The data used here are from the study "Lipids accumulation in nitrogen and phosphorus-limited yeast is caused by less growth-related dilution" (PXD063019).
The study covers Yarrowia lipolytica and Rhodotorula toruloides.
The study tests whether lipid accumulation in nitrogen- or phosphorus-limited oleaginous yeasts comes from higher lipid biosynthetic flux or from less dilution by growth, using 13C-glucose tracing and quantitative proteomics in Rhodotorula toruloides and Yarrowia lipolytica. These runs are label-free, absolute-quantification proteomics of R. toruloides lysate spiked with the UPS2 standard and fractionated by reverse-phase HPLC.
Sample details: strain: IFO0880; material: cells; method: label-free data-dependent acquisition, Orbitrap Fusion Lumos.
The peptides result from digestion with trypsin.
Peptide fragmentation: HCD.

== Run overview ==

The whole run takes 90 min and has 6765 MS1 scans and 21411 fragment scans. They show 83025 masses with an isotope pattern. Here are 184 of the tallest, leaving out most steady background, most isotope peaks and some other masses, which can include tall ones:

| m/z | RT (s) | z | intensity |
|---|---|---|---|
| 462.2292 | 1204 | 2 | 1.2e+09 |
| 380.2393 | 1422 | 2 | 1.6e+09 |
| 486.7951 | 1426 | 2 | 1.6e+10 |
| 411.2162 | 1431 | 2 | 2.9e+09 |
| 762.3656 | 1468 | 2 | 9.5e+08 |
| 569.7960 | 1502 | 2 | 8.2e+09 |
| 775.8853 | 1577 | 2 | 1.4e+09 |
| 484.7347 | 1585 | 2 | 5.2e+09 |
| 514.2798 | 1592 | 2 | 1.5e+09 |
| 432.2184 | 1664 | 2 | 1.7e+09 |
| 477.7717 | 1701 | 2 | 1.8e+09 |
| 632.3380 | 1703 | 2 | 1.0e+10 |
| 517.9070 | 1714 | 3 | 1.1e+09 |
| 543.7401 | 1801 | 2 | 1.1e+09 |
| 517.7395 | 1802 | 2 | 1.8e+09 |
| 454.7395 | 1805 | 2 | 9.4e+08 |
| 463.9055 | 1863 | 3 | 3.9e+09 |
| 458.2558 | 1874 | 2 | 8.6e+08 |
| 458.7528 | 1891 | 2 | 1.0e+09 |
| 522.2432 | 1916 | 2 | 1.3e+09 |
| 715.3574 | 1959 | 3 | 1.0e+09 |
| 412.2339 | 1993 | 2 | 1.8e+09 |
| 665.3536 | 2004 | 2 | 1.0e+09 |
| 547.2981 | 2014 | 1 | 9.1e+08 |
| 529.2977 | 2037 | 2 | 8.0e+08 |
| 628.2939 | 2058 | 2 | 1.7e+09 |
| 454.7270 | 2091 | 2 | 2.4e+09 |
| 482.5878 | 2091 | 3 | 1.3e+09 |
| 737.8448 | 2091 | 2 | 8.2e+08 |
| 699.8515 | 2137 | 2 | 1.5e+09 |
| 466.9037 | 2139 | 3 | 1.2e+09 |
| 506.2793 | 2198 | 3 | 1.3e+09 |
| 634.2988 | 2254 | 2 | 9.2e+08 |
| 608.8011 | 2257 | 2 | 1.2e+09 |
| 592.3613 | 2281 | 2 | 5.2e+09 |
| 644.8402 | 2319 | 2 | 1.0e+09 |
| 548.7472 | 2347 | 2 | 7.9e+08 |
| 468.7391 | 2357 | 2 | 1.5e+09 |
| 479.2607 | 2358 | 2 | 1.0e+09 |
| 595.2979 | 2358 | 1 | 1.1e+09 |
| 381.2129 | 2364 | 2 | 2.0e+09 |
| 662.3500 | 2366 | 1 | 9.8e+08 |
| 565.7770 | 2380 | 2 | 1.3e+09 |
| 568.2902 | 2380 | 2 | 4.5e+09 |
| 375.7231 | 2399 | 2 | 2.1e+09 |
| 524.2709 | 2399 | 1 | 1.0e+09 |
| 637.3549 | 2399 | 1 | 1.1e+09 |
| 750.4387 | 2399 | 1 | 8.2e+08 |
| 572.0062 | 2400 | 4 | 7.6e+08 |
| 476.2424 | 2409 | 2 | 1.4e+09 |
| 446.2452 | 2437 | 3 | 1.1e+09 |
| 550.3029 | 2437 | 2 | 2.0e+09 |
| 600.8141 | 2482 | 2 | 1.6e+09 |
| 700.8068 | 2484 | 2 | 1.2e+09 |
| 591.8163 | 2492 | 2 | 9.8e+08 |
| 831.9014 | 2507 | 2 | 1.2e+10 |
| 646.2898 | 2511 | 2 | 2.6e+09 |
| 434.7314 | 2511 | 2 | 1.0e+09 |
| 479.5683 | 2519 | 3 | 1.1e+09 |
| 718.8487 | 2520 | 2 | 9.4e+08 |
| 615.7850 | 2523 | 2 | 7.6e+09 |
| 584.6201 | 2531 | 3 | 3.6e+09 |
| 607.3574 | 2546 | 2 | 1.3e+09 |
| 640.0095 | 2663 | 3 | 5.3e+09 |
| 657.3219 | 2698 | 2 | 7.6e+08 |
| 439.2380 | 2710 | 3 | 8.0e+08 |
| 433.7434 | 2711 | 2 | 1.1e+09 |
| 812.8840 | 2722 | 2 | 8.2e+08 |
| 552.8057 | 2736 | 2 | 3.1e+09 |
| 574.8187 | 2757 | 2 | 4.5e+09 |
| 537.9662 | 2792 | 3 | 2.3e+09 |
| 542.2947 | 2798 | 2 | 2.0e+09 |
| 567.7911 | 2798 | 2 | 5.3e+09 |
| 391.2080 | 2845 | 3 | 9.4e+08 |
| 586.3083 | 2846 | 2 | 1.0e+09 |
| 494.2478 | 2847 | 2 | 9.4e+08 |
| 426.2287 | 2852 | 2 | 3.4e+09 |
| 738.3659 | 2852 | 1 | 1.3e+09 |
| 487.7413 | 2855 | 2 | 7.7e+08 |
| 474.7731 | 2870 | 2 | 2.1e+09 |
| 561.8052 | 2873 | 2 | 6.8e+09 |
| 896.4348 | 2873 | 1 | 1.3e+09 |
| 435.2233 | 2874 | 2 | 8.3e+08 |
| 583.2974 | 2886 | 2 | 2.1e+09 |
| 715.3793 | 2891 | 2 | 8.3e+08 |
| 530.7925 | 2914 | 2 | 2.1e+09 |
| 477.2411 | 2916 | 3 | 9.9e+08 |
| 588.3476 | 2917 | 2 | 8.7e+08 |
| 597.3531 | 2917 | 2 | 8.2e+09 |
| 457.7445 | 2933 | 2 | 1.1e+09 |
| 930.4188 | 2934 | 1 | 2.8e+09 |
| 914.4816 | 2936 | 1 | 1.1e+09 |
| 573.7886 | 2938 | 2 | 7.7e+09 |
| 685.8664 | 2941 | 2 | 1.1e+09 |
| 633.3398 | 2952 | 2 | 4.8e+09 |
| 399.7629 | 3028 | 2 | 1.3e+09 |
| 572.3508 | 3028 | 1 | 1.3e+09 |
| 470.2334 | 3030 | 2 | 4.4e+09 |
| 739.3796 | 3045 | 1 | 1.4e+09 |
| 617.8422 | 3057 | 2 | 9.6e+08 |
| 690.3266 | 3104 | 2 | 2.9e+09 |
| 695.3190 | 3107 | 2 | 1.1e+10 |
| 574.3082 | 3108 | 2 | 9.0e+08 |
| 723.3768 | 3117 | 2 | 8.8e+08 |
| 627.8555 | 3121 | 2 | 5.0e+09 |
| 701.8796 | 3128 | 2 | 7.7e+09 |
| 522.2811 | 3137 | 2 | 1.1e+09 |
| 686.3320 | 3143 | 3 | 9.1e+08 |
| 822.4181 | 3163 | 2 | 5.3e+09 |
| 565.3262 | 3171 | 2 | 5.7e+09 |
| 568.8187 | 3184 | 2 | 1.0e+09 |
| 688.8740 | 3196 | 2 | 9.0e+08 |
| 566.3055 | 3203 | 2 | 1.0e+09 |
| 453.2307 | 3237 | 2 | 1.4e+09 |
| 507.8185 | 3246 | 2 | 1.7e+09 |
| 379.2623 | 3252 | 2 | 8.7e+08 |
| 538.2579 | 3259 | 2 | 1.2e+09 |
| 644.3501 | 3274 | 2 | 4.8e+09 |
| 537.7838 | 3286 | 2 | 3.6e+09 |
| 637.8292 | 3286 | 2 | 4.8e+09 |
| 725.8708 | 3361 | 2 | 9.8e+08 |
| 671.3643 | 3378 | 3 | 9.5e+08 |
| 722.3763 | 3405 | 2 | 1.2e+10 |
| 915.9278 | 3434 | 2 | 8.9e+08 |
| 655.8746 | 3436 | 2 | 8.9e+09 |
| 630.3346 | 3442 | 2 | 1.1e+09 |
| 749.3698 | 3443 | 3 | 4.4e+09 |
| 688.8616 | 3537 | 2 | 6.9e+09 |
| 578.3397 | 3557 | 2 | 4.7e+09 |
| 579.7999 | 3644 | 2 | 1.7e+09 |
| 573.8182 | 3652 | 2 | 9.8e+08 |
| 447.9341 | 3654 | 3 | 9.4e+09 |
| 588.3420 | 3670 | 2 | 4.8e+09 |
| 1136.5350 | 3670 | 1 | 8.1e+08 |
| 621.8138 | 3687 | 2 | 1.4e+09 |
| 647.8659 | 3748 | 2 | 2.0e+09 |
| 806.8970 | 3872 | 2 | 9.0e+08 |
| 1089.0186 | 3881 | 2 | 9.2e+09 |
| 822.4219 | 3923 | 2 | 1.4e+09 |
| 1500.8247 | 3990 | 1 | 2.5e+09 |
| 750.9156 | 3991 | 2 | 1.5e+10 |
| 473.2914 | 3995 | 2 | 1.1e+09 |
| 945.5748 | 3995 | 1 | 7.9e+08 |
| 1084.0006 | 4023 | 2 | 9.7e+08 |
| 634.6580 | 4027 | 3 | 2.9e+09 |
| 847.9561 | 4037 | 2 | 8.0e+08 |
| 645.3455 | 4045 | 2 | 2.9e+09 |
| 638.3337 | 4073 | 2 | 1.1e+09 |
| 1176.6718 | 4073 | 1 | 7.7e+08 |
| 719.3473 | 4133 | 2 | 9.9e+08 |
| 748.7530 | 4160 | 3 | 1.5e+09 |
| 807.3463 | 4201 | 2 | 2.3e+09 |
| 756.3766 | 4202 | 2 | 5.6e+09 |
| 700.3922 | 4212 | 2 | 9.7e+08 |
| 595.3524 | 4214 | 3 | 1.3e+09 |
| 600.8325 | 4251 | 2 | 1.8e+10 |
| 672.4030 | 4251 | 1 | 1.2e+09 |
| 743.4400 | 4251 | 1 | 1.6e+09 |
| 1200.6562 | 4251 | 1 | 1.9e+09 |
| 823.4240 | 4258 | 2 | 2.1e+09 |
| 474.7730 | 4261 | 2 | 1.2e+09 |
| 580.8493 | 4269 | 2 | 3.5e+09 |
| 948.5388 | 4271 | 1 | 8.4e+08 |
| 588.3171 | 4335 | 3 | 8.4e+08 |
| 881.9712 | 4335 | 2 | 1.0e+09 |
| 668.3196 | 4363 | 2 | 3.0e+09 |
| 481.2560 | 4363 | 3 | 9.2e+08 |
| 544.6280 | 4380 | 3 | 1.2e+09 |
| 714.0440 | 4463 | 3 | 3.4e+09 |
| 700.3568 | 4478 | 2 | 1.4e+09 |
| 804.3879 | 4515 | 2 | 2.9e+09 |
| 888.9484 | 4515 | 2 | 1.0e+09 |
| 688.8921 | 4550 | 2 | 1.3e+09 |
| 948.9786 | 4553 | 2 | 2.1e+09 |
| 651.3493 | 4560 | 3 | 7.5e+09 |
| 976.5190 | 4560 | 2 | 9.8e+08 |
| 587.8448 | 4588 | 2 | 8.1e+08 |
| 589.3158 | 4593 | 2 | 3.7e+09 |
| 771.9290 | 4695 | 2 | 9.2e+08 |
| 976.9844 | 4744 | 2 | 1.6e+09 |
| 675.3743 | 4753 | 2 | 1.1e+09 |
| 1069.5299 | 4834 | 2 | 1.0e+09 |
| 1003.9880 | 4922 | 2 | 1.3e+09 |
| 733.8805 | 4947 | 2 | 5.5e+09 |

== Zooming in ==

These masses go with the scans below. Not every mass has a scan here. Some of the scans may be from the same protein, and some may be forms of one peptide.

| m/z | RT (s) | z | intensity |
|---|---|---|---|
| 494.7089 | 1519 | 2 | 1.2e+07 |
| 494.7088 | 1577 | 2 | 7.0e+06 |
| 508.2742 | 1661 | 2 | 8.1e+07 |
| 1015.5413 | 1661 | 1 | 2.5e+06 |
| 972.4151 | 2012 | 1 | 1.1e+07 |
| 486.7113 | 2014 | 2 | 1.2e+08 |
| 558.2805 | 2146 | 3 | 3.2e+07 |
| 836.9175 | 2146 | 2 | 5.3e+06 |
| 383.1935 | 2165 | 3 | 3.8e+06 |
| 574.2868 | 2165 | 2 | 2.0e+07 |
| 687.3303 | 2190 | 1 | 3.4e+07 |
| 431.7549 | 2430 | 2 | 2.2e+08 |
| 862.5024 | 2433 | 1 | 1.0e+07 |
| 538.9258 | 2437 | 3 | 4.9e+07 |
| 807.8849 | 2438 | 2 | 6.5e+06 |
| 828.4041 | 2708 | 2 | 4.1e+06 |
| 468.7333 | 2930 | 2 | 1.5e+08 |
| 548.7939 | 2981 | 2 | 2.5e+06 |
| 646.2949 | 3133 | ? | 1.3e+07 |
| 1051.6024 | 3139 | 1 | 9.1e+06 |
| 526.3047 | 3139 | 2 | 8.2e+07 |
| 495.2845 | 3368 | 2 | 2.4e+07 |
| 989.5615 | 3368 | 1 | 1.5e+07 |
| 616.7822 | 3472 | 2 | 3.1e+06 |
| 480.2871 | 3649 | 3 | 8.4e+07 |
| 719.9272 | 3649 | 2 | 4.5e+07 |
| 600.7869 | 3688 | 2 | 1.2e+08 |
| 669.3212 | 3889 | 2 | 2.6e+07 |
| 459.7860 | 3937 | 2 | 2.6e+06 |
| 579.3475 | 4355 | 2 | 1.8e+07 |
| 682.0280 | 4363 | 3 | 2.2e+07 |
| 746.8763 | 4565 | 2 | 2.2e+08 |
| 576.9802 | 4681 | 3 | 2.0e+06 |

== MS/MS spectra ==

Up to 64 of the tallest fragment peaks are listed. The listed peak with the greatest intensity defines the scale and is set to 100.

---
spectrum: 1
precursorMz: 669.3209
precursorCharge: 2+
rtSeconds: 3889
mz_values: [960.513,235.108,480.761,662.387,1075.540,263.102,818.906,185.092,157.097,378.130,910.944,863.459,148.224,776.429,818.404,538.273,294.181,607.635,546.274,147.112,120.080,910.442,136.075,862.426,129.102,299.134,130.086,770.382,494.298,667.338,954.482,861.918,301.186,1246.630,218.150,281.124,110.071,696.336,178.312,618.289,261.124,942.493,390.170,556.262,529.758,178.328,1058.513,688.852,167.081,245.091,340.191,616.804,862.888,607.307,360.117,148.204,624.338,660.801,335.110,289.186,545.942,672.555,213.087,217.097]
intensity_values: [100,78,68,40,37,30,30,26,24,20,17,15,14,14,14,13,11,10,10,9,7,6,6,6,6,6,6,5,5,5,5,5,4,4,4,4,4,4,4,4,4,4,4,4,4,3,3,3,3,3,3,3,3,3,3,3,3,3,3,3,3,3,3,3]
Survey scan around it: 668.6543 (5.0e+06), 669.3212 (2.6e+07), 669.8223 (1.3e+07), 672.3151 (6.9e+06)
Marked peaks:
| m/z | ion |
|---|---|
| 147.112 | y1 |
| 294.181 | y2 |
| 494.298 | y4 |
| 662.387 | y6 |
| 776.429 | y7 |
| 863.459 | y8 |
| 960.513 | y9 |
| 480.761 | y9++ |
| 1075.540 | y10 |
| 538.273 | y10++ |
| 263.102 | b2 |
| 378.130 | b3 |
| 129.102 | y1-H2O |
| 130.086 | y1-NH3 |
| 1058.513 | y10-NH3 |
| 529.758 | y10-NH3++ |
| 245.091 | b2-H2O |
| 360.117 | b3-H2O |
| 235.108 | a2 |
| 660.801 | parent-NH3++ |
| 157.097 | int PS-CO |
| 167.081 | int PS-H2O |
| 185.092 | int PS |
| 213.087 | int DP |
| 281.124 | int PSN-H2O |
| 299.134 | int PSN |
| 120.080 | imm F |
Hits: {"DFDPSNPATVFK": 0.99}

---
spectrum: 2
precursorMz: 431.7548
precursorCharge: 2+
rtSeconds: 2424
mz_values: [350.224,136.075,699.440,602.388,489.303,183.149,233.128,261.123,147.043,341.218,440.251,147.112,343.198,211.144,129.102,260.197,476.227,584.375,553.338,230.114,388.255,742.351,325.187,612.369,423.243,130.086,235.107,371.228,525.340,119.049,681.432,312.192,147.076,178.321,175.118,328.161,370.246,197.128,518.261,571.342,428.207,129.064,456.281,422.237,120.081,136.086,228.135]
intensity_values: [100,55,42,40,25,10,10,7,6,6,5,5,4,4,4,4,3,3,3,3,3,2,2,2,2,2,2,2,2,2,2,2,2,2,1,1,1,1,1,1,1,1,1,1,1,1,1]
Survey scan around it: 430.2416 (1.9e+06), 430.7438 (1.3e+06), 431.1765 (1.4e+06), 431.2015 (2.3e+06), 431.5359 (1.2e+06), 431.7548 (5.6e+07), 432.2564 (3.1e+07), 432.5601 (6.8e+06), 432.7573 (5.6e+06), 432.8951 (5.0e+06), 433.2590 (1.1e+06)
Marked peaks:
| m/z | ion |
|---|---|
| 147.112 | y1 |
| 260.197 | y2 |
| 388.255 | y3 |
| 489.303 | y4 |
| 602.388 | y5 |
| 699.440 | y6 |
| 350.224 | y6++ |
| 261.123 | b2 |
| 129.102 | y1-H2O |
| 130.086 | y1-NH3 |
| 370.246 | y3-H2O |
| 371.228 | y3-NH3 |
| 584.375 | y5-H2O |
| 681.432 | y6-H2O |
| 341.218 | y6-H2O++ |
| 233.128 | a2 |
| 423.243 | parent-NH3++ |
| 183.149 | int PL-CO |
| 211.144 | int PL |
| 230.114 | int TQ |
| 312.192 | int PLT |
| 325.187 | int LTQ-H2O |
| 343.198 | int LTQ |
| 440.251 | int PLTQ |
| 456.281 | int LTQL |
| 553.338 | int PLTQL |
| 136.075 | imm Y |
Hits: {"YPLTQLK": 0.99}

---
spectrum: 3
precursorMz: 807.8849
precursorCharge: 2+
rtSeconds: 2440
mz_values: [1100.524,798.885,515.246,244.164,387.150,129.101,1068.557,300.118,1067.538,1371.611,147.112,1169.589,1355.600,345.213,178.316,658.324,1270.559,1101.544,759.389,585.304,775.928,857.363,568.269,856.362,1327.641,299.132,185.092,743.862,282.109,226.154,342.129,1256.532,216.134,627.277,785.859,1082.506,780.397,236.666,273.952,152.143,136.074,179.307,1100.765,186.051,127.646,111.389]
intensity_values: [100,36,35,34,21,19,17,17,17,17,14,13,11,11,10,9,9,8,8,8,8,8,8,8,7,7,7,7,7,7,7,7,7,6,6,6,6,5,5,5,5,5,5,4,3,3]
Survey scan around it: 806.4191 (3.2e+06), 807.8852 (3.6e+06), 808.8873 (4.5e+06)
Marked peaks:
| m/z | ion |
|---|---|
| 147.112 | y1 |
| 244.164 | y2 |
| 345.213 | y3 |
| 759.389 | y6 |
| 1100.524 | y9 |
| 658.324 | y11++ |
| 185.092 | b2 |
| 300.118 | b3 |
| 387.150 | b4 |
| 515.246 | b5 |
| 856.362 | b8 |
| 1270.559 | b11 |
| 1371.611 | b12 |
| 129.101 | y1-H2O |
| 226.154 | y2-H2O |
| 1082.506 | y9-H2O |
| 282.109 | b3-H2O |
| 627.277 | b11-NH3++ |
| 798.885 | parent-H2O++ |
| 216.134 | int SK |
| 342.129 | int PED |
| 857.363 | b8 iso1 |
Hits: {"PSDSKPEDWVETPK": 0.99}

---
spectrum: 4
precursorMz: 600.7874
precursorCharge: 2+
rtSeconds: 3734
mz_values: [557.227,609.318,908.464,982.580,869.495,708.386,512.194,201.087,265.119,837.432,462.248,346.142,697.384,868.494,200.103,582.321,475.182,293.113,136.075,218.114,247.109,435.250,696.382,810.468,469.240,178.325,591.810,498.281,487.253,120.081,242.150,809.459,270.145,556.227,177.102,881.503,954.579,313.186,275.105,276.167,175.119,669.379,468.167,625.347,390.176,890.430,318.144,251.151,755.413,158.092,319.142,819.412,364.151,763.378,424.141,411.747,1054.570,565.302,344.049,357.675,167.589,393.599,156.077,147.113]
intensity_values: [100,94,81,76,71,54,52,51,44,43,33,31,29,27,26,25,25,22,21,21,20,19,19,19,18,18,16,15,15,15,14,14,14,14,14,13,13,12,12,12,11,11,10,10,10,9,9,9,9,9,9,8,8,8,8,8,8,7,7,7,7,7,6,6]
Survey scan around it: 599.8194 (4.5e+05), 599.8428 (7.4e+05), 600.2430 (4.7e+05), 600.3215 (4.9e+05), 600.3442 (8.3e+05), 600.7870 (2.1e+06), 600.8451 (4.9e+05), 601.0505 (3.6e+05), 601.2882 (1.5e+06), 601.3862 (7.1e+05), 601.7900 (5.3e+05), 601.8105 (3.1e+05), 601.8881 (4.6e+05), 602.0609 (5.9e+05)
Marked peaks:
| m/z | ion |
|---|---|
| 175.119 | y1 |
| 276.167 | y2 |
| 462.248 | y3 |
| 609.318 | y4 |
| 708.386 | y5 |
| 837.432 | y6 |
| 908.464 | y7 |
| 293.113 | b2 |
| 364.151 | b3 |
| 158.092 | y1-NH3 |
| 819.412 | y6-H2O |
| 275.105 | b2-H2O |
| 346.142 | b3-H2O |
| 475.182 | b4-H2O |
| 265.119 | a2 |
| 120.081 | imm F |
| 136.075 | imm Y |
Hits: {"EYAEVFWTR": 0.99}

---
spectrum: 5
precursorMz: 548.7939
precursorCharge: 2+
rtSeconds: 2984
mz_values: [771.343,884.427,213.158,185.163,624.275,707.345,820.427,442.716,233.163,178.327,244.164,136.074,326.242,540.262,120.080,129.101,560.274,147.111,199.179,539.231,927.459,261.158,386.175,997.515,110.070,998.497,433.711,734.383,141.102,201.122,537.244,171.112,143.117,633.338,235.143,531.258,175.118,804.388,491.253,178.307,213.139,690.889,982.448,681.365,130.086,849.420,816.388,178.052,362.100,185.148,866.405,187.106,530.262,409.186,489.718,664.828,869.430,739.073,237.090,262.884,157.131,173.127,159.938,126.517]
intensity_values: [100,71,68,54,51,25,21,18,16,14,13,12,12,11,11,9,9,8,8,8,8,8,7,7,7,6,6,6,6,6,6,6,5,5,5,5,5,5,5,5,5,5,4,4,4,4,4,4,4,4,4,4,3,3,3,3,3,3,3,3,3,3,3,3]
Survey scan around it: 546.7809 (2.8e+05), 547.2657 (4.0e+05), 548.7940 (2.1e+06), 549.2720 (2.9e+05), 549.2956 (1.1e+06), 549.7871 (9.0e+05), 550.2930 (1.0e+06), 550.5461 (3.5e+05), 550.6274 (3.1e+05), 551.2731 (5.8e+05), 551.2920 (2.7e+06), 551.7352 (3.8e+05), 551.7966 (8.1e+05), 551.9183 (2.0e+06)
Marked peaks:
| m/z | ion |
|---|---|
| 175.118 | y1 |
| 409.186 | y3 |
| 537.244 | y4 |
| 624.275 | y5 |
| 771.343 | y6 |
| 386.175 | y6++ |
| 884.427 | y7 |
| 442.716 | y7++ |
| 997.515 | y8 |
| 213.158 | b2 |
| 326.242 | b3 |
| 560.274 | y5-CH4SO |
| 707.345 | y6-CH4SO |
| 820.427 | y7-CH4SO |
| 866.405 | y7-H2O |
| 433.711 | y7-H2O++ |
| 185.163 | a2 |
| 233.163 | int IF-CO |
| 261.158 | int IF |
| 120.080 | imm F |
Hits: {"VLIFSQM[Oxidation]SR": 0.99}

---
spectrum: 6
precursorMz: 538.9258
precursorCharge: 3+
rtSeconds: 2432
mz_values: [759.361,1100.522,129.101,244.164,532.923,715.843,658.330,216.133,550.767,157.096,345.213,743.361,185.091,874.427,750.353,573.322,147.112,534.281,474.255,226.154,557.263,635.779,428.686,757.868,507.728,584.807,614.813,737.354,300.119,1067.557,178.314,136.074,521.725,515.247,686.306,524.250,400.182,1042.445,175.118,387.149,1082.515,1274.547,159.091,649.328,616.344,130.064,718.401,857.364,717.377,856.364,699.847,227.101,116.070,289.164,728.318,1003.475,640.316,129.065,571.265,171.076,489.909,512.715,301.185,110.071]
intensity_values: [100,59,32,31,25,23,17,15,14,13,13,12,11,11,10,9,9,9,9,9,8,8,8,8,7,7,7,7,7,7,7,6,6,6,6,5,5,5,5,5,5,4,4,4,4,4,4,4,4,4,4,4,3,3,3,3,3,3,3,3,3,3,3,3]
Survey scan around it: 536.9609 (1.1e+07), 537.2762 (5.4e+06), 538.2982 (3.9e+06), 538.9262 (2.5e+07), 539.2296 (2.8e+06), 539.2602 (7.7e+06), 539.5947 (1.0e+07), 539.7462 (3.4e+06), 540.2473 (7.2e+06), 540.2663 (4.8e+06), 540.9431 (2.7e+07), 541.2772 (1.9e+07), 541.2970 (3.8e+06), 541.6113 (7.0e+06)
Same neutral mass as scan 3, at another charge and at about the same time. Recurring here: that scan's b4, b5, b8, y1, y2, y3, y9 and y11++.
Marked peaks:
| m/z | ion |
|---|---|
| 147.112 | y1 |
| 244.164 | y2 |
| 345.213 | y3 |
| 474.255 | y4 |
| 573.322 | y5 |
| 874.427 | y7 |
| 1003.475 | y8 |
| 1100.522 | y9 |
| 550.767 | y9++ |
| 614.813 | y10++ |
| 658.330 | y11++ |
| 715.843 | y12++ |
| 759.361 | y13++ |
| 185.091 | b2 |
| 300.119 | b3 |
| 387.149 | b4 |
| 515.247 | b5 |
| 856.364 | b8 |
| 428.686 | b8++ |
| 1042.445 | b9 |
| 521.725 | b9++ |
| 571.265 | b10++ |
| 635.779 | b11++ |
| 686.306 | b12++ |
| 129.101 | y1-H2O |
| 226.154 | y2-H2O |
| 1082.515 | y9-H2O |
| 649.328 | y11-H2O++ |
| 750.353 | y13-H2O++ |
| 512.715 | b9-H2O++ |
| 157.096 | a2 |
| 532.923 | parent-H2O+++ |
| 216.133 | int SK |
| 227.101 | int PE |
| 159.091 | imm W |
| 857.364 | b8 iso1 |
Hits: {"PSDSKPEDWVETPK": 0.99}

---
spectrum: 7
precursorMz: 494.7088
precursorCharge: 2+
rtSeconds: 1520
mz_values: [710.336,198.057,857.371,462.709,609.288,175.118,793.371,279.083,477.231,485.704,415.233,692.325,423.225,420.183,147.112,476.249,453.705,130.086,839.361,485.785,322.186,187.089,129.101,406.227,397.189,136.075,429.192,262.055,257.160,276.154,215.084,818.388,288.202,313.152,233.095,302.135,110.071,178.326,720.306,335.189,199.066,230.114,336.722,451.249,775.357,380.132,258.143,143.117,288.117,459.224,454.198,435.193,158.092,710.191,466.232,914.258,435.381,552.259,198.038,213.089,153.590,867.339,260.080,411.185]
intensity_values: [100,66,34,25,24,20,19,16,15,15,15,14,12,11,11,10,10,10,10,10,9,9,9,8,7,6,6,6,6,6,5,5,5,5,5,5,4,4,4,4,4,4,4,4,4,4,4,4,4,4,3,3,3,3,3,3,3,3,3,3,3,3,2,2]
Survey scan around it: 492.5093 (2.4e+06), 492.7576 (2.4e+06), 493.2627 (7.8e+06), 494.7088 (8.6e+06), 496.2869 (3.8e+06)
Marked peaks:
| m/z | ion |
|---|---|
| 147.112 | y1 |
| 276.154 | y2 |
| 423.225 | y3 |
| 552.259 | y4 |
| 609.288 | y5 |
| 710.336 | y6 |
| 857.371 | y7 |
| 429.192 | y7++ |
| 279.083 | b2 |
| 380.132 | b3 |
| 129.101 | y1-H2O |
| 130.086 | y1-NH3 |
| 258.143 | y2-H2O |
| 692.325 | y6-H2O |
| 793.371 | y7-CH4SO |
| 839.361 | y7-H2O |
| 397.189 | y7-CH4SO++ |
| 420.183 | y7-H2O++ |
| 215.084 | b2-CH4SO |
| 462.709 | parent-CH4SO++ |
| 485.704 | parent-H2O++ |
| 288.117 | int TGE |
Hits: {"MM[Oxidation]TGEFEK": 0.99}

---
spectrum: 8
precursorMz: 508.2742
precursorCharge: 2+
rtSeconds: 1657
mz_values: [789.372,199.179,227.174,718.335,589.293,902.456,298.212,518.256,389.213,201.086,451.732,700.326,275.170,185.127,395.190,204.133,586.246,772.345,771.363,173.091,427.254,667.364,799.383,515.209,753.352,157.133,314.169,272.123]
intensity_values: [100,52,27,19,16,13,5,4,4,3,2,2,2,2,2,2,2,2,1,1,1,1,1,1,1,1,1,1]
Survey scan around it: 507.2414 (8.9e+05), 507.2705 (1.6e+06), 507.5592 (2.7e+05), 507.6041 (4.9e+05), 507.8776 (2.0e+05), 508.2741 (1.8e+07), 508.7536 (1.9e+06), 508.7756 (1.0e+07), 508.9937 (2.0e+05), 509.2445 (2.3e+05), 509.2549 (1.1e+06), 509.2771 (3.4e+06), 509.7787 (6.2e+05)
Marked peaks:
| m/z | ion |
|---|---|
| 204.133 | y2 |
| 275.170 | y3 |
| 389.213 | y4 |
| 518.256 | y5 |
| 589.293 | y6 |
| 718.335 | y7 |
| 789.372 | y8 |
| 395.190 | y8++ |
| 902.456 | y9 |
| 451.732 | y9++ |
| 227.174 | b2 |
| 298.212 | b3 |
| 427.254 | b4 |
| 700.326 | y7-H2O |
| 771.363 | y8-H2O |
| 772.345 | y8-NH3 |
| 199.179 | a2 |
| 157.133 | int LA-CO |
| 173.091 | int AE-CO |
| 185.127 | int LA |
| 201.086 | int AE |
| 272.123 | int AEA |
| 314.169 | int LAE |
Hits: {"LLAEAENAGK": 0.99}

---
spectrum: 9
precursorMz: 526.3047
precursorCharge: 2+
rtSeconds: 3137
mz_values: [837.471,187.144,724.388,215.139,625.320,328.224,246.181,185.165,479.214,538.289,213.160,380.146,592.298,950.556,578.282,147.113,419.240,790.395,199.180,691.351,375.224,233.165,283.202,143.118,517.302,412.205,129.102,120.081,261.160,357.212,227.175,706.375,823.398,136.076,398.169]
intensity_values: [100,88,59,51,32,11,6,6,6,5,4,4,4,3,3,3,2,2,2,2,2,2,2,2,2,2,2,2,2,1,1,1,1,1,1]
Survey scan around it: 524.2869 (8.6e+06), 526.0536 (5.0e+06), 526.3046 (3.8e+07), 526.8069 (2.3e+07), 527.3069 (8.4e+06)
Marked peaks:
| m/z | ion |
|---|---|
| 147.113 | y1 |
| 246.181 | y2 |
| 375.224 | y3 |
| 538.289 | y4 |
| 625.320 | y5 |
| 724.388 | y6 |
| 837.471 | y7 |
| 419.240 | y7++ |
| 950.556 | y8 |
| 215.139 | b2 |
| 328.224 | b3 |
| 129.102 | y1-H2O |
| 357.212 | y3-H2O |
| 706.375 | y6-H2O |
| 187.144 | a2 |
| 517.302 | parent-H2O++ |
| 185.165 | int IV-CO |
| 199.180 | int LI-CO |
| 213.160 | int IV |
| 227.175 | int LI |
| 380.146 | int SYE |
| 479.214 | int VSYE |
| 136.076 | imm Y |
Hits: {"TLIVSYEVK": 0.99}

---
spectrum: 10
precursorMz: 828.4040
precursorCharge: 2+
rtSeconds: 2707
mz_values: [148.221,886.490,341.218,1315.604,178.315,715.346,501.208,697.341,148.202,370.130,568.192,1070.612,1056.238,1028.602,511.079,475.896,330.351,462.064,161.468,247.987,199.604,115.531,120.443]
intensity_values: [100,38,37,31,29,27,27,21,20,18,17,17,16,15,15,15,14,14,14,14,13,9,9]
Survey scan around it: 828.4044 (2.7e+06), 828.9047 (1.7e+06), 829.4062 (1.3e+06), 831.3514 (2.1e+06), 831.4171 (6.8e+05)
Marked peaks:
| m/z | ion |
|---|---|
| 341.218 | y3 |
| 886.490 | y7 |
| 1070.612 | y9 |
| 370.130 | b3 |
| 1315.604 | b11 |
| 568.192 | b5-H2O |
Hits: {"[Gln->pyro-Glu]-QEESEAINFRQPPK": 0.90}

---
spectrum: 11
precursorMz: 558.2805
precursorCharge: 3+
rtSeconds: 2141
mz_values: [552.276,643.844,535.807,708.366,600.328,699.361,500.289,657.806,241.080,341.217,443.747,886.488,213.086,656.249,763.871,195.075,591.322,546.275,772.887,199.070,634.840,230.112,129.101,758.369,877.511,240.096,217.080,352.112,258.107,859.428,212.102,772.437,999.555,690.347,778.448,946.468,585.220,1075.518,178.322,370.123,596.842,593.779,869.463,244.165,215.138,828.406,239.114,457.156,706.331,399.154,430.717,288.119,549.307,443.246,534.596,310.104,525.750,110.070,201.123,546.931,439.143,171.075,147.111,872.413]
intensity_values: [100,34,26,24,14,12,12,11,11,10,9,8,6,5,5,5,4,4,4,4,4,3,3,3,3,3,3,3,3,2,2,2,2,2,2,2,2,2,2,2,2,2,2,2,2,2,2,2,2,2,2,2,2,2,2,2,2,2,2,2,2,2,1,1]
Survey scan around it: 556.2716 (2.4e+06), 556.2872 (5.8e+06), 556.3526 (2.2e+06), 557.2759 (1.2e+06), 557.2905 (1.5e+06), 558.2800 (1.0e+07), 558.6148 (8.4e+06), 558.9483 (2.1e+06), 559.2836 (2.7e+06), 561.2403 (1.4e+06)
Marked peaks:
| m/z | ion |
|---|---|
| 147.111 | y1 |
| 244.165 | y2 |
| 341.217 | y3 |
| 772.437 | y6 |
| 886.488 | y7 |
| 443.747 | y7++ |
| 500.289 | y8++ |
| 535.807 | y9++ |
| 600.328 | y10++ |
| 643.844 | y11++ |
| 708.366 | y12++ |
| 772.887 | y13++ |
| 258.107 | b2 |
| 129.101 | y1-H2O |
| 869.463 | y7-NH3 |
| 591.322 | y10-H2O++ |
| 634.840 | y11-H2O++ |
| 699.361 | y12-H2O++ |
| 240.096 | b2-H2O |
| 241.080 | b2-NH3 |
| 370.123 | b3-NH3 |
| 457.156 | b4-NH3 |
| 656.249 | b6-H2O |
| 593.779 | b10-H2O++ |
| 657.806 | b11-H2O++ |
| 706.331 | b12-H2O++ |
| 230.112 | a2 |
| 552.276 | parent-H2O+++ |
| 199.070 | int ES-H2O |
| 217.080 | int ES |
| 288.119 | int SEA |
| 546.275 | int NFRQ |
Hits: {"QEESEAINFRQPPK": 0.99}

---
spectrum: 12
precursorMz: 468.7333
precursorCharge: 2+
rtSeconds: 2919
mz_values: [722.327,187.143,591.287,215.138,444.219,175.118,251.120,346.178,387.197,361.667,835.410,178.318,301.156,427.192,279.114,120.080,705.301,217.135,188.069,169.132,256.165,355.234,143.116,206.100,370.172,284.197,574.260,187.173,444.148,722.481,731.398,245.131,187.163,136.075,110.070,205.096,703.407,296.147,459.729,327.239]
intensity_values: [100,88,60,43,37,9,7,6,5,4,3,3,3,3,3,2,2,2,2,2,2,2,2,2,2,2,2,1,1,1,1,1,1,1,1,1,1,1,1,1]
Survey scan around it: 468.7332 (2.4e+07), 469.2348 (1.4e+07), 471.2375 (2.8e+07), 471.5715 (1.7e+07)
Marked peaks:
| m/z | ion |
|---|---|
| 175.118 | y1 |
| 387.197 | y3 |
| 444.219 | y4 |
| 591.287 | y5 |
| 296.147 | y5++ |
| 722.327 | y6 |
| 361.667 | y6++ |
| 835.410 | y7 |
| 215.138 | b2 |
| 346.178 | b3 |
| 370.172 | y3-NH3 |
| 427.192 | y4-NH3 |
| 574.260 | y5-NH3 |
| 705.301 | y6-NH3 |
| 187.143 | a2 |
| 459.729 | parent-H2O++ |
| 205.096 | int FG |
| 217.135 | int LM-CO |
| 245.131 | int LM |
| 251.120 | int MF-CO |
| 279.114 | int MF |
| 120.080 | imm F |
Hits: {"TLMFGPDR": 0.99}

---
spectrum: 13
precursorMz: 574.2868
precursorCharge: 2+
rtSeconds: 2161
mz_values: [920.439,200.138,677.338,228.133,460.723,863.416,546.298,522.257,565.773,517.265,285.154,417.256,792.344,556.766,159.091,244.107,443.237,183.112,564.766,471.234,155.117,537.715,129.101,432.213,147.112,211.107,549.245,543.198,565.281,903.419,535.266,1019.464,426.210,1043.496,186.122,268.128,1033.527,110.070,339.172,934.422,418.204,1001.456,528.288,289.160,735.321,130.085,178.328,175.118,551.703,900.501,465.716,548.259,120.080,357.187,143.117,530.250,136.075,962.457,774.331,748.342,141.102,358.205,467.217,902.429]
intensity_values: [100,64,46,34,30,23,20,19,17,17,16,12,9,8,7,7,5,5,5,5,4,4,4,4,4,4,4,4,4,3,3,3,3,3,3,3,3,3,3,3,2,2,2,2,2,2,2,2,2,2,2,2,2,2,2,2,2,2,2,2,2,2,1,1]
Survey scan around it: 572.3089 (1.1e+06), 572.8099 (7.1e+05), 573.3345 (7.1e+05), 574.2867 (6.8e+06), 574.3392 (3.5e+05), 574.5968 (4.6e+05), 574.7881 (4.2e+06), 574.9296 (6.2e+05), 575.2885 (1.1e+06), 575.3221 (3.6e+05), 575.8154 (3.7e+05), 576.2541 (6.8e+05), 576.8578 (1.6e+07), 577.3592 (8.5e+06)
Marked peaks:
| m/z | ion |
|---|---|
| 147.112 | y1 |
| 417.256 | y4 |
| 546.298 | y5 |
| 677.338 | y6 |
| 339.172 | y6++ |
| 863.416 | y7 |
| 432.213 | y7++ |
| 920.439 | y8 |
| 460.723 | y8++ |
| 1033.527 | y9 |
| 517.265 | y9++ |
| 228.133 | b2 |
| 285.154 | b3 |
| 471.234 | b4 |
| 1001.456 | b9 |
| 129.101 | y1-H2O |
| 130.085 | y1-NH3 |
| 528.288 | y5-H2O |
| 902.429 | y8-H2O |
| 903.419 | y8-NH3 |
| 211.107 | b2-NH3 |
| 268.128 | b3-NH3 |
| 200.138 | a2 |
| 443.237 | a4 |
| 565.281 | parent-H2O++ |
| 565.773 | parent-NH3++ |
| 244.107 | int GW |
| 159.091 | imm W |
Hits: {"NLGWMEGGRK": 0.99}

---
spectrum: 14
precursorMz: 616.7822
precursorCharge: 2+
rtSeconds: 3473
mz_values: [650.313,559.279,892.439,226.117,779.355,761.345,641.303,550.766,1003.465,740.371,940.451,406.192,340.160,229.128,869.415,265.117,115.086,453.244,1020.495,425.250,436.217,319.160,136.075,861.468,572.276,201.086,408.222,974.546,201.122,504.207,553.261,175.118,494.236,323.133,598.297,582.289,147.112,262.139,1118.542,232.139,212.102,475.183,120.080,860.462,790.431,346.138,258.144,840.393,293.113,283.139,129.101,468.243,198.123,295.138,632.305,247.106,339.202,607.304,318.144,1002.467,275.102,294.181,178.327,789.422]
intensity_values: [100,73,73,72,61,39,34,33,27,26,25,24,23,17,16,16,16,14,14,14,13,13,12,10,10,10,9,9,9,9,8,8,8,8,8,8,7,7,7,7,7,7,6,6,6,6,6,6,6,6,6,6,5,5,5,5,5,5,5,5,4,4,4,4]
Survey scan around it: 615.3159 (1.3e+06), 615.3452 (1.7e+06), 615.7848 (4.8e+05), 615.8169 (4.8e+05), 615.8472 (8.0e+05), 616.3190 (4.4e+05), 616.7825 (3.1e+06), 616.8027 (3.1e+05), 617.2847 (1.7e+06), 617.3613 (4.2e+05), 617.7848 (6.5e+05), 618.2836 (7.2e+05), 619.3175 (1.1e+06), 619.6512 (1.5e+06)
Compared with scan 4, this peptide measures about 31.99 Da heavier. Shared peaks include scan 4's b2 and y1. Shifted by that mass: scan 4's y3 to 494.236, y4 to 641.303, y5 to 740.371, y6 to 869.415, y7 to 940.451.
Marked peaks:
| m/z | ion |
|---|---|
| 175.118 | y1 |
| 494.236 | y3 |
| 641.303 | y4 |
| 740.371 | y5 |
| 869.415 | y6 |
| 940.451 | y7 |
| 293.113 | b2 |
| 275.102 | b2-H2O |
| 346.138 | b3-H2O |
| 475.183 | b4-H2O |
| 265.117 | a2 |
| 120.080 | imm F |
| 136.075 | imm Y |
Hits: {"EYAEVFW[Dioxidation]TR": 0.90}

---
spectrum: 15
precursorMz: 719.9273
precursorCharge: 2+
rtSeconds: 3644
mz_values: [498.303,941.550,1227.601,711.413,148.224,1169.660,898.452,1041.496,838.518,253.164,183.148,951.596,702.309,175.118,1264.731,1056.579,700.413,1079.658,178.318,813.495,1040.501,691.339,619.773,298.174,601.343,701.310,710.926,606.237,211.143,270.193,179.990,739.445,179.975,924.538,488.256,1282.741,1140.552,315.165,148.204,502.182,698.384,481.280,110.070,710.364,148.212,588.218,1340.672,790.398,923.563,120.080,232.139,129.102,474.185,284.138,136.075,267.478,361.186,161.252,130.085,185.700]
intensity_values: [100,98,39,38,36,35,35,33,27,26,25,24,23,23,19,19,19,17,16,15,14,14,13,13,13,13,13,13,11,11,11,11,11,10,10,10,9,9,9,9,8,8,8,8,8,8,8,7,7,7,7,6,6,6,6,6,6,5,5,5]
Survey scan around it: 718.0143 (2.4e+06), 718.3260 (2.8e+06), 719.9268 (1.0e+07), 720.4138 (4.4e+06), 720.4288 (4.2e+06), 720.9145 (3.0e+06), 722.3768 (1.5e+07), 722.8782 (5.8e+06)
Marked peaks:
| m/z | ion |
|---|---|
| 175.118 | y1 |
| 232.139 | y2 |
| 488.256 | y4 |
| 601.343 | y5 |
| 700.413 | y6 |
| 813.495 | y7 |
| 941.550 | y8 |
| 1056.579 | y9 |
| 1169.660 | y10 |
| 270.193 | b2 |
| 498.303 | b4 |
| 739.445 | b6 |
| 838.518 | b7 |
| 951.596 | b8 |
| 1079.658 | b9 |
| 1264.731 | b11 |
| 924.538 | y8-NH3 |
| 253.164 | b2-NH3 |
| 481.280 | b4-NH3 |
| 710.926 | parent-H2O++ |
| 711.413 | parent-NH3++ |
Hits: {"LRLDQLVIQQGR": 0.99}

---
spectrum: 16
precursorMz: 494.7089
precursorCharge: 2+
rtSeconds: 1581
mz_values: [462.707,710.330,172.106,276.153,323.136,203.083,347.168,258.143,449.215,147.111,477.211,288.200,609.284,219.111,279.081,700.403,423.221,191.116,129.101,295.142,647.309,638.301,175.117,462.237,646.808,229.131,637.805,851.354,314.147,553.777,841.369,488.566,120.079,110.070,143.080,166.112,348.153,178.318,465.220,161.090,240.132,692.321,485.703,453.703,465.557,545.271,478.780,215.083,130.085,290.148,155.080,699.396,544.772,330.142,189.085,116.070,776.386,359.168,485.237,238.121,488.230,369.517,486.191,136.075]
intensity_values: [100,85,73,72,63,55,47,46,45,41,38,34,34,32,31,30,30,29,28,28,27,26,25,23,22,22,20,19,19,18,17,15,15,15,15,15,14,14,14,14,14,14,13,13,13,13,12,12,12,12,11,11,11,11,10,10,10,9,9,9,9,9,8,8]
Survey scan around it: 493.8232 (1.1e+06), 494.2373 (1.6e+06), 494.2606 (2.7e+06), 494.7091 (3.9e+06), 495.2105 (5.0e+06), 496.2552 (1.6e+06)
The same precursor as scan 7. A modification may sit on another residue here, which would move the fragments between the two sites. The peaks in common include scan 7's b2, y1, y2, y3, y5 and y6.
Marked peaks:
| m/z | ion |
|---|---|
| 147.111 | y1 |
| 276.153 | y2 |
| 423.221 | y3 |
| 609.284 | y5 |
| 710.330 | y6 |
| 841.369 | y7 |
| 279.081 | b2 |
| 129.101 | y1-H2O |
| 130.085 | y1-NH3 |
| 258.143 | y2-H2O |
| 692.321 | y6-H2O |
| 215.083 | b2-CH4SO |
| 462.707 | parent-CH4SO++ |
| 485.703 | parent-H2O++ |
| 486.191 | parent-NH3++ |
| 120.079 | imm F |
Hits: {"M[Oxidation]MTGEFEK": 0.95}

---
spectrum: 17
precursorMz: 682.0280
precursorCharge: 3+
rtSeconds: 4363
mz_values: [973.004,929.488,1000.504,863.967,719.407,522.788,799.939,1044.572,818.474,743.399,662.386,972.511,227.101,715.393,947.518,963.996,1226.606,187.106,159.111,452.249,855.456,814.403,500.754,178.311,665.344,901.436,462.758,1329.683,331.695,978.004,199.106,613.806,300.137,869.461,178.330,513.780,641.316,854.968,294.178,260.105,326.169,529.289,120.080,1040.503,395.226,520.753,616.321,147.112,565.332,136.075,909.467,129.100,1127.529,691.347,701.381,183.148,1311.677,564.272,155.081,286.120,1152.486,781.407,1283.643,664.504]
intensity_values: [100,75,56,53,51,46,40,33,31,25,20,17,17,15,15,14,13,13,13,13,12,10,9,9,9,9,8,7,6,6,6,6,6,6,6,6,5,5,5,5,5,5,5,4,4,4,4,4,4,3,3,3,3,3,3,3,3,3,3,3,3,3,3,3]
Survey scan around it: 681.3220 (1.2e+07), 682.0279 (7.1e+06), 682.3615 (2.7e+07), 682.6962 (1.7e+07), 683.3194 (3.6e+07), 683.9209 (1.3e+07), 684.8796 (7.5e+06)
Marked peaks:
| m/z | ion |
|---|---|
| 147.112 | y1 |
| 294.178 | y2 |
| 395.226 | y3 |
| 452.249 | y4 |
| 565.332 | y5 |
| 662.386 | y6 |
| 331.695 | y6++ |
| 719.407 | y7 |
| 818.474 | y8 |
| 947.518 | y9 |
| 1044.572 | y10 |
| 522.788 | y10++ |
| 1329.683 | y13 |
| 665.344 | y13++ |
| 743.399 | y14++ |
| 799.939 | y15++ |
| 863.967 | y16++ |
| 929.488 | y17++ |
| 973.004 | y18++ |
| 187.106 | b2 |
| 715.393 | b6 |
| 869.461 | b8 |
| 1000.504 | b9 |
| 500.754 | b9++ |
| 1226.606 | b11 |
| 613.806 | b11++ |
| 129.100 | y1-H2O |
| 513.780 | y10-H2O++ |
| 1311.677 | y13-H2O |
| 854.968 | y16-H2O++ |
| 855.456 | y16-NH3++ |
| 963.996 | y18-H2O++ |
| 300.137 | b3-H2O |
| 159.111 | a2 |
| 972.511 | a9 |
| 155.081 | int PG |
| 199.106 | int PE-CO |
| 227.101 | int PE |
| 260.105 | int MQ |
| 286.120 | int PGM |
| 326.169 | int PEV |
| 529.289 | int MQLR |
| 120.080 | imm F |
Hits: {"VSMQLRPGMPEVGPLGTFK": 0.99}

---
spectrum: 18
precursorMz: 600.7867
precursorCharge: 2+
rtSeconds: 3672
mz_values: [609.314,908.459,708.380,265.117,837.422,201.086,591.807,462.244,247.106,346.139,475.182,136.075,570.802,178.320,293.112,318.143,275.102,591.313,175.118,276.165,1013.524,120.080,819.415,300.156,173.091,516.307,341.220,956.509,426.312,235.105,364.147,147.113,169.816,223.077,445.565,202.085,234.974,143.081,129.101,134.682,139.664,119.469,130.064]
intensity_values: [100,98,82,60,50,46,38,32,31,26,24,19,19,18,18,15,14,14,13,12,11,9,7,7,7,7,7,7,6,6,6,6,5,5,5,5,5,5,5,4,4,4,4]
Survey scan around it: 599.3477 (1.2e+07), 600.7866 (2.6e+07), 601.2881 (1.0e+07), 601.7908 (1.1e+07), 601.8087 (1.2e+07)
The same precursor as scan 4. Recurring here: scan 4's b3, y1, y2, y3, y4, y5, y6 and y7.
Marked peaks:
| m/z | ion |
|---|---|
| 175.118 | y1 |
| 276.165 | y2 |
| 462.244 | y3 |
| 609.314 | y4 |
| 708.380 | y5 |
| 837.422 | y6 |
| 908.459 | y7 |
| 293.112 | b2 |
| 364.147 | b3 |
| 819.415 | y6-H2O |
| 275.102 | b2-H2O |
| 346.139 | b3-H2O |
| 475.182 | b4-H2O |
| 265.117 | a2 |
| 173.091 | int AE-CO |
| 201.086 | int AE |
| 235.105 | int YA |
| 300.156 | int AEV |
| 120.080 | imm F |
| 136.075 | imm Y |
Hits: {"EYAEVFWTR": 0.99}

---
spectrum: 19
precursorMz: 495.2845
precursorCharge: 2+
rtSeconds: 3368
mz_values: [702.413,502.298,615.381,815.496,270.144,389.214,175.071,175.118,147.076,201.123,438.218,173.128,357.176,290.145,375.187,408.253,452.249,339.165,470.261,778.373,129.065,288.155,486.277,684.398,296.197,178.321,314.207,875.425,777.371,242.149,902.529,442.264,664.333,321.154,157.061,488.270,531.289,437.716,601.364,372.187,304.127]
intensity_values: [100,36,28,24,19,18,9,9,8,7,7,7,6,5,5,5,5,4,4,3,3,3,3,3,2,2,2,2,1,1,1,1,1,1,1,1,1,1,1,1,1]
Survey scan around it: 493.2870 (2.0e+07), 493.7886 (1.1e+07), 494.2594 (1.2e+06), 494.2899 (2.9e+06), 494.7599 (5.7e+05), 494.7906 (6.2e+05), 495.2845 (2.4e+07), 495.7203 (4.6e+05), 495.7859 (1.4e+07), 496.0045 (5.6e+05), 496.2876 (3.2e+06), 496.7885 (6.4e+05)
Marked peaks:
| m/z | ion |
|---|---|
| 175.118 | y1 |
| 290.145 | y2 |
| 389.214 | y3 |
| 502.298 | y4 |
| 615.381 | y5 |
| 702.413 | y6 |
| 815.496 | y7 |
| 408.253 | y7++ |
| 902.529 | y8 |
| 175.071 | b2 |
| 288.155 | b3 |
| 375.187 | b4 |
| 488.270 | b5 |
| 372.187 | y3-NH3 |
| 684.398 | y6-H2O |
| 157.061 | b2-H2O |
| 270.144 | b3-H2O |
| 357.176 | b4-H2O |
| 470.261 | b5-H2O |
| 147.076 | a2 |
| 486.277 | parent-H2O++ |
| 173.128 | int SI-CO |
| 201.123 | int SI |
| 296.197 | int ISL-H2O |
| 314.207 | int ISL |
Hits: {"SSISLLVDR": 0.99}

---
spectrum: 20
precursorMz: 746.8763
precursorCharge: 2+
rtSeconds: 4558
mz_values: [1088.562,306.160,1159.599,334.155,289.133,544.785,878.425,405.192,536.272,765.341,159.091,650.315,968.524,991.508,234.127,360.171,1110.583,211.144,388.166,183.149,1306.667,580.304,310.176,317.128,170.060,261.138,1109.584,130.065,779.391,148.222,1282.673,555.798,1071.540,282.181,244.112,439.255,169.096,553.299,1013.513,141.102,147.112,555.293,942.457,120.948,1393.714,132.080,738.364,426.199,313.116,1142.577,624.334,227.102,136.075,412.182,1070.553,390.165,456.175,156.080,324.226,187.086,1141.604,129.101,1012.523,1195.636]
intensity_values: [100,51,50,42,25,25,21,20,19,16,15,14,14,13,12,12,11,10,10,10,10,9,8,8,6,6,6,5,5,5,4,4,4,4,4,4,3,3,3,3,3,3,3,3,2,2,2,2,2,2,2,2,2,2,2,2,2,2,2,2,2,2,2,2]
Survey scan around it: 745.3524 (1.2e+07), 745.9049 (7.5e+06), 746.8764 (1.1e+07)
Marked peaks:
| m/z | ion |
|---|---|
| 147.112 | y1 |
| 310.176 | y2 |
| 536.272 | y4 |
| 650.315 | y5 |
| 765.341 | y6 |
| 878.425 | y7 |
| 991.508 | y8 |
| 1088.562 | y9 |
| 544.785 | y9++ |
| 1159.599 | y10 |
| 580.304 | y10++ |
| 1306.667 | y11 |
| 334.155 | b2 |
| 405.192 | b3 |
| 129.101 | y1-H2O |
| 1070.553 | y9-H2O |
| 1071.540 | y9-NH3 |
| 1142.577 | y10-NH3 |
| 306.160 | a2 |
| 738.364 | parent-NH3++ |
| 141.102 | int AP-CO |
| 169.096 | int AP |
| 183.149 | int PL-CO |
| 211.144 | int PL |
| 227.102 | int PE |
| 282.181 | int APL |
| 324.226 | int PLI |
| 390.165 | int PEY |
| 439.255 | int PLID |
| 456.175 | int DNPE |
| 553.299 | int PLIDN |
| 136.075 | imm Y |
| 159.091 | imm W |
Hits: {"WFAPLIDNPEYK": 0.99}

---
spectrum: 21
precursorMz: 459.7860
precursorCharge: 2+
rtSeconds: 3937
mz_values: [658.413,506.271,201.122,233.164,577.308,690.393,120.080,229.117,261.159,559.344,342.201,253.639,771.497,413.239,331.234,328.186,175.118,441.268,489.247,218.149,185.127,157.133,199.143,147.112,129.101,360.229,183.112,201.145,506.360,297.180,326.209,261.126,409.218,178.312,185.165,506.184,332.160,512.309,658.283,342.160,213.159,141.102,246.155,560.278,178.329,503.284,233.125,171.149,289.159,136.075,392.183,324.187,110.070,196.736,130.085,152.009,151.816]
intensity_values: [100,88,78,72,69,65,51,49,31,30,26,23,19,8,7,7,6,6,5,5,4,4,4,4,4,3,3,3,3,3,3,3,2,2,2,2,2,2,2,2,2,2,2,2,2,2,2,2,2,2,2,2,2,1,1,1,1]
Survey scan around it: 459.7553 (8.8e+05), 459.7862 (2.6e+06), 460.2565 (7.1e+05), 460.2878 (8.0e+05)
Marked peaks:
| m/z | ion |
|---|---|
| 147.112 | y1 |
| 218.149 | y2 |
| 331.234 | y3 |
| 559.344 | y5 |
| 658.413 | y6 |
| 771.497 | y7 |
| 261.159 | b2 |
| 360.229 | b3 |
| 129.101 | y1-H2O |
| 130.085 | y1-NH3 |
| 201.122 | y2-NH3 |
| 233.164 | a2 |
| 157.133 | int LA-CO |
| 171.149 | int VV-CO |
| 185.127 | int LA |
| 185.165 | int LV-CO |
| 199.143 | int VV |
| 213.159 | int LV |
| 229.117 | int VE |
| 328.186 | int VVE |
| 342.201 | int VEL |
| 413.239 | int VELA |
| 441.268 | int LVVE |
| 120.080 | imm F |
Hits: {"FLVVELAK": 0.85}

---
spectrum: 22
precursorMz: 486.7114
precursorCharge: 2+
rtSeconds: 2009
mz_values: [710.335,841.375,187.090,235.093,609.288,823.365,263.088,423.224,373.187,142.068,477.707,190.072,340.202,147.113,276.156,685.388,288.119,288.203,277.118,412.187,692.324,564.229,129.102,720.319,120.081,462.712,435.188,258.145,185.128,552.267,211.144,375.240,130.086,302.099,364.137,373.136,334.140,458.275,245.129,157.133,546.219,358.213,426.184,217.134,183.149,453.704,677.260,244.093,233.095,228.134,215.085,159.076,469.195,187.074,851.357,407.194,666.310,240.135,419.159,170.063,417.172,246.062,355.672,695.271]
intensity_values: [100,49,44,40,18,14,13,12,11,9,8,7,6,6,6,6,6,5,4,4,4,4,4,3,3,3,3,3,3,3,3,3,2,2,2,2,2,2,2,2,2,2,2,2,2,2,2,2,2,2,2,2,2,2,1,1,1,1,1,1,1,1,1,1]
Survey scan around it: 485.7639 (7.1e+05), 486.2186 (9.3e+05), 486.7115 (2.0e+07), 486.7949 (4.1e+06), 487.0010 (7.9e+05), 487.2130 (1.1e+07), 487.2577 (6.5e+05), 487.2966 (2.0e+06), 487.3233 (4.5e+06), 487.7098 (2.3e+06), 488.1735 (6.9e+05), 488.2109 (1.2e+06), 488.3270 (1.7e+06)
Against scan 7, the neutral mass is about 15.99 Da lighter. Shared peaks include scan 7's y1, y2, y3, y4, y5 and y6. Moved by the same mass: that scan's b2 to 263.088, b3 to 364.137, y7 to 841.375.
Marked peaks:
| m/z | ion |
|---|---|
| 147.113 | y1 |
| 276.156 | y2 |
| 423.224 | y3 |
| 552.267 | y4 |
| 609.288 | y5 |
| 710.335 | y6 |
| 355.672 | y6++ |
| 841.375 | y7 |
| 263.088 | b2 |
| 364.137 | b3 |
| 129.102 | y1-H2O |
| 130.086 | y1-NH3 |
| 258.145 | y2-H2O |
| 692.324 | y6-H2O |
| 823.365 | y7-H2O |
| 412.187 | y7-H2O++ |
| 235.093 | a2 |
| 477.707 | parent-H2O++ |
| 159.076 | int TG |
| 215.085 | int MT-H2O |
| 233.095 | int MT |
| 277.118 | int EF |
| 288.119 | int TGE |
| 334.140 | int GEF |
| 419.159 | int MTGE |
| 435.188 | int TGEF |
| 120.081 | imm F |
Hits: {"MMTGEFEK": 0.99}

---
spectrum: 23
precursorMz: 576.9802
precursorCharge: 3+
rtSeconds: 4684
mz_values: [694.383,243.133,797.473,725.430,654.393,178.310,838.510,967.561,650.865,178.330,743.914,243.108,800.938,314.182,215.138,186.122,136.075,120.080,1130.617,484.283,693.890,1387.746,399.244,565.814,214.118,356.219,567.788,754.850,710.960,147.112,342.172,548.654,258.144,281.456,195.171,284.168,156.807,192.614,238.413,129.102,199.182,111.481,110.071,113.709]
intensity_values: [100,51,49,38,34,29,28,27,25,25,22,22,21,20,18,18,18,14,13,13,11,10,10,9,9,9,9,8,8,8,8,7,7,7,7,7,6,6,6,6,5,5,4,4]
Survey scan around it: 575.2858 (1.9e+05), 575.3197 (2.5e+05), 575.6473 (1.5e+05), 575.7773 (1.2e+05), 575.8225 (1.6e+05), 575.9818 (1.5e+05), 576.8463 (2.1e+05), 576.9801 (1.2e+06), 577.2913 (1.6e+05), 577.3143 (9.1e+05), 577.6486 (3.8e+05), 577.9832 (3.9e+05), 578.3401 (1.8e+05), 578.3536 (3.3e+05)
Marked peaks:
| m/z | ion |
|---|---|
| 147.112 | y1 |
| 284.168 | y2 |
| 484.283 | y4 |
| 654.393 | y6 |
| 725.430 | y7 |
| 838.510 | y8 |
| 967.561 | y9 |
| 1130.617 | y10 |
| 565.814 | y10++ |
| 650.865 | y12++ |
| 1387.746 | y13 |
| 694.383 | y13++ |
| 743.914 | y14++ |
| 800.938 | y15++ |
| 243.108 | b3 |
| 342.172 | b4 |
| 129.102 | y1-H2O |
| 314.182 | a4 |
| 186.122 | int NV-CO |
| 214.118 | int NV |
| 215.138 | int EL-CO |
| 243.133 | int EL |
| 258.144 | int SGL |
| 110.071 | imm H |
| 136.075 | imm Y |
Hits: {"GANVSGLYELAGIVTHK": 0.99}

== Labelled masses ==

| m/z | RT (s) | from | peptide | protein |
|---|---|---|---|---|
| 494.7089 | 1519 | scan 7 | MM[Oxidation]TGEFEK | Ubiquitin carboxyl-terminal hydrolase (A0A0K3CP40) |
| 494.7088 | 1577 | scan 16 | M[Oxidation]MTGEFEK | Ubiquitin carboxyl-terminal hydrolase (A0A0K3CP40) |
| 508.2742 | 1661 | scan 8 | LLAEAENAGK | BY PROTMAP: gi|472584647|gb|EMS22233.1| chromatin remodelling complex ATPase chain ISW1 [Rhodosporidium toruloides NP11] gi|647399247|emb|CDR43812.1| RHTO0S08e06172g1_1 [Rhodosporidium toruloides] (A0A0K3CEV6) |
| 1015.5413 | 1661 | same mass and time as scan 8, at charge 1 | LLAEAENAGK | BY PROTMAP: gi|472584647|gb|EMS22233.1| chromatin remodelling complex ATPase chain ISW1 [Rhodosporidium toruloides NP11] gi|647399247|emb|CDR43812.1| RHTO0S08e06172g1_1 [Rhodosporidium toruloides] (A0A0K3CEV6) |
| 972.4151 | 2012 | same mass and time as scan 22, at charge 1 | MMTGEFEK | Ubiquitin carboxyl-terminal hydrolase (A0A0K3CP40) |
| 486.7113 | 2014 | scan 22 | MMTGEFEK | Ubiquitin carboxyl-terminal hydrolase (A0A0K3CP40) |
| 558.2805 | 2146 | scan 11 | QEESEAINFRQPPK | Capsule protein, glycosyltransferase family 69 protein (A0A511KAS6) |
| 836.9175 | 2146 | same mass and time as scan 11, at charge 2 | QEESEAINFRQPPK | Capsule protein, glycosyltransferase family 69 protein (A0A511KAS6) |
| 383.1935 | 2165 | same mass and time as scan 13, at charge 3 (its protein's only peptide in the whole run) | NLGWMEGGRK | Alpha/Beta hydrolase fold (A0A0K3CRF1) (rests on one peptide) |
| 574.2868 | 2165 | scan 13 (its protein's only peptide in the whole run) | NLGWMEGGRK | Alpha/Beta hydrolase fold (A0A0K3CRF1) (rests on one peptide) |
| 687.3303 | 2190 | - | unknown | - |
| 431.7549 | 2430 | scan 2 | YPLTQLK | BY PROTMAP: gi|472584647|gb|EMS22233.1| chromatin remodelling complex ATPase chain ISW1 [Rhodosporidium toruloides NP11] gi|647399247|emb|CDR43812.1| RHTO0S08e06172g1_1 [Rhodosporidium toruloides] (A0A0K3CEV6) |
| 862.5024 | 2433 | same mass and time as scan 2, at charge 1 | YPLTQLK | BY PROTMAP: gi|472584647|gb|EMS22233.1| chromatin remodelling complex ATPase chain ISW1 [Rhodosporidium toruloides NP11] gi|647399247|emb|CDR43812.1| RHTO0S08e06172g1_1 [Rhodosporidium toruloides] (A0A0K3CEV6) |
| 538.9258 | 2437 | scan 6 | PSDSKPEDWVETPK | Calnexin (A0A0K3CBU3) |
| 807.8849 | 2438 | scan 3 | PSDSKPEDWVETPK | Calnexin (A0A0K3CBU3) |
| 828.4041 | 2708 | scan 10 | [Gln->pyro-Glu]-QEESEAINFRQPPK | Capsule protein, glycosyltransferase family 69 protein (A0A511KAS6) |
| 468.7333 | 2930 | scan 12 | TLMFGPDR | Calnexin (A0A0K3CBU3) |
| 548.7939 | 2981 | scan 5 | VLIFSQM[Oxidation]SR | BY PROTMAP: gi|472584647|gb|EMS22233.1| chromatin remodelling complex ATPase chain ISW1 [Rhodosporidium toruloides NP11] gi|647399247|emb|CDR43812.1| RHTO0S08e06172g1_1 [Rhodosporidium toruloides] (A0A0K3CEV6) |
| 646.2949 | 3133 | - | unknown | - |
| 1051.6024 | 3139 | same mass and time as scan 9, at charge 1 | TLIVSYEVK | Calnexin (A0A0K3CBU3) |
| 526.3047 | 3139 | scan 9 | TLIVSYEVK | Calnexin (A0A0K3CBU3) |
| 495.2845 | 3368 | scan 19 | SSISLLVDR | Capsule protein, glycosyltransferase family 69 protein (A0A511KAS6) |
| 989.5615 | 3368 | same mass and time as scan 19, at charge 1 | SSISLLVDR | Capsule protein, glycosyltransferase family 69 protein (A0A511KAS6) |
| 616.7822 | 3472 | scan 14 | EYAEVFW[Dioxidation]TR | BY PROTMAP: gi|472584647|gb|EMS22233.1| chromatin remodelling complex ATPase chain ISW1 [Rhodosporidium toruloides NP11] gi|647399247|emb|CDR43812.1| RHTO0S08e06172g1_1 [Rhodosporidium toruloides] (A0A0K3CEV6) |
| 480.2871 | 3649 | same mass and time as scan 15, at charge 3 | LRLDQLVIQQGR | BY PROTMAP: gi|472584647|gb|EMS22233.1| chromatin remodelling complex ATPase chain ISW1 [Rhodosporidium toruloides NP11] gi|647399247|emb|CDR43812.1| RHTO0S08e06172g1_1 [Rhodosporidium toruloides] (A0A0K3CEV6) |
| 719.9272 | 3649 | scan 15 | LRLDQLVIQQGR | BY PROTMAP: gi|472584647|gb|EMS22233.1| chromatin remodelling complex ATPase chain ISW1 [Rhodosporidium toruloides NP11] gi|647399247|emb|CDR43812.1| RHTO0S08e06172g1_1 [Rhodosporidium toruloides] (A0A0K3CEV6) |
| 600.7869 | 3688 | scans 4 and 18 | EYAEVFWTR | BY PROTMAP: gi|472584647|gb|EMS22233.1| chromatin remodelling complex ATPase chain ISW1 [Rhodosporidium toruloides NP11] gi|647399247|emb|CDR43812.1| RHTO0S08e06172g1_1 [Rhodosporidium toruloides] (A0A0K3CEV6) |
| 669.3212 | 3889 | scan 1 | DFDPSNPATVFK | Ubiquitin carboxyl-terminal hydrolase (A0A0K3CP40) |
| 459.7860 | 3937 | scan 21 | FLVVELAK | BY PROTMAP: gi|472584647|gb|EMS22233.1| chromatin remodelling complex ATPase chain ISW1 [Rhodosporidium toruloides NP11] gi|647399247|emb|CDR43812.1| RHTO0S08e06172g1_1 [Rhodosporidium toruloides] (A0A0K3CEV6) |
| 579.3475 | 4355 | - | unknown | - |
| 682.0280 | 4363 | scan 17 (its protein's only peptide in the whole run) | VSMQLRPGMPEVGPLGTFK | FGENESH: predicted gene_8.28 protein (A0A0K3CI63) (rests on one peptide) |
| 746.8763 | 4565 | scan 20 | WFAPLIDNPEYK | Calnexin (A0A0K3CBU3) |
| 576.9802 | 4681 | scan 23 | GANVSGLYELAGIVTHK | Ubiquitin carboxyl-terminal hydrolase (A0A0K3CP40) |

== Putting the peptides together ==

- Scans 1, 7, 16, 22 and 23: 3 peptides of Ubiquitin carboxyl-terminal hydrolase (FGENESH: predicted gene_13.148, A0A0K3CP40). These scans cover residues 19-30, 224-231 and 442-458 of its 533 residues.
- Scans 2, 4, 5, 8, 14, 15, 18 and 21: 6 peptides of BY PROTMAP: gi|472584647|gb|EMS22233.1| chromatin remodelling complex ATPase chain ISW1 [Rhodosporidium toruloides NP11] gi|647399247|emb|CDR43812.1| RHTO0S08e06172g1_1 [Rhodosporidium toruloides] (FGENESH: predicted gene_5.508, A0A0K3CEV6). These scans cover residues 143-152, 560-568, 683-694, 949-957, 997-1003 and 1022-1029 of its 1156 residues.
- Scans 3, 6, 9, 12 and 20: 4 peptides of Calnexin (FGENESH: predicted gene_1.472, A0A0K3CBU3). These scans cover residues 109-117, 151-158, 240-253 and 344-355 of its 582 residues.
- Scans 10, 11 and 19: 2 peptides of Capsule protein, glycosyltransferase family 69 protein (Rt10032_c02g1112, A0A511KAS6). These scans cover residues 25-33 and 513-526 of its 572 residues.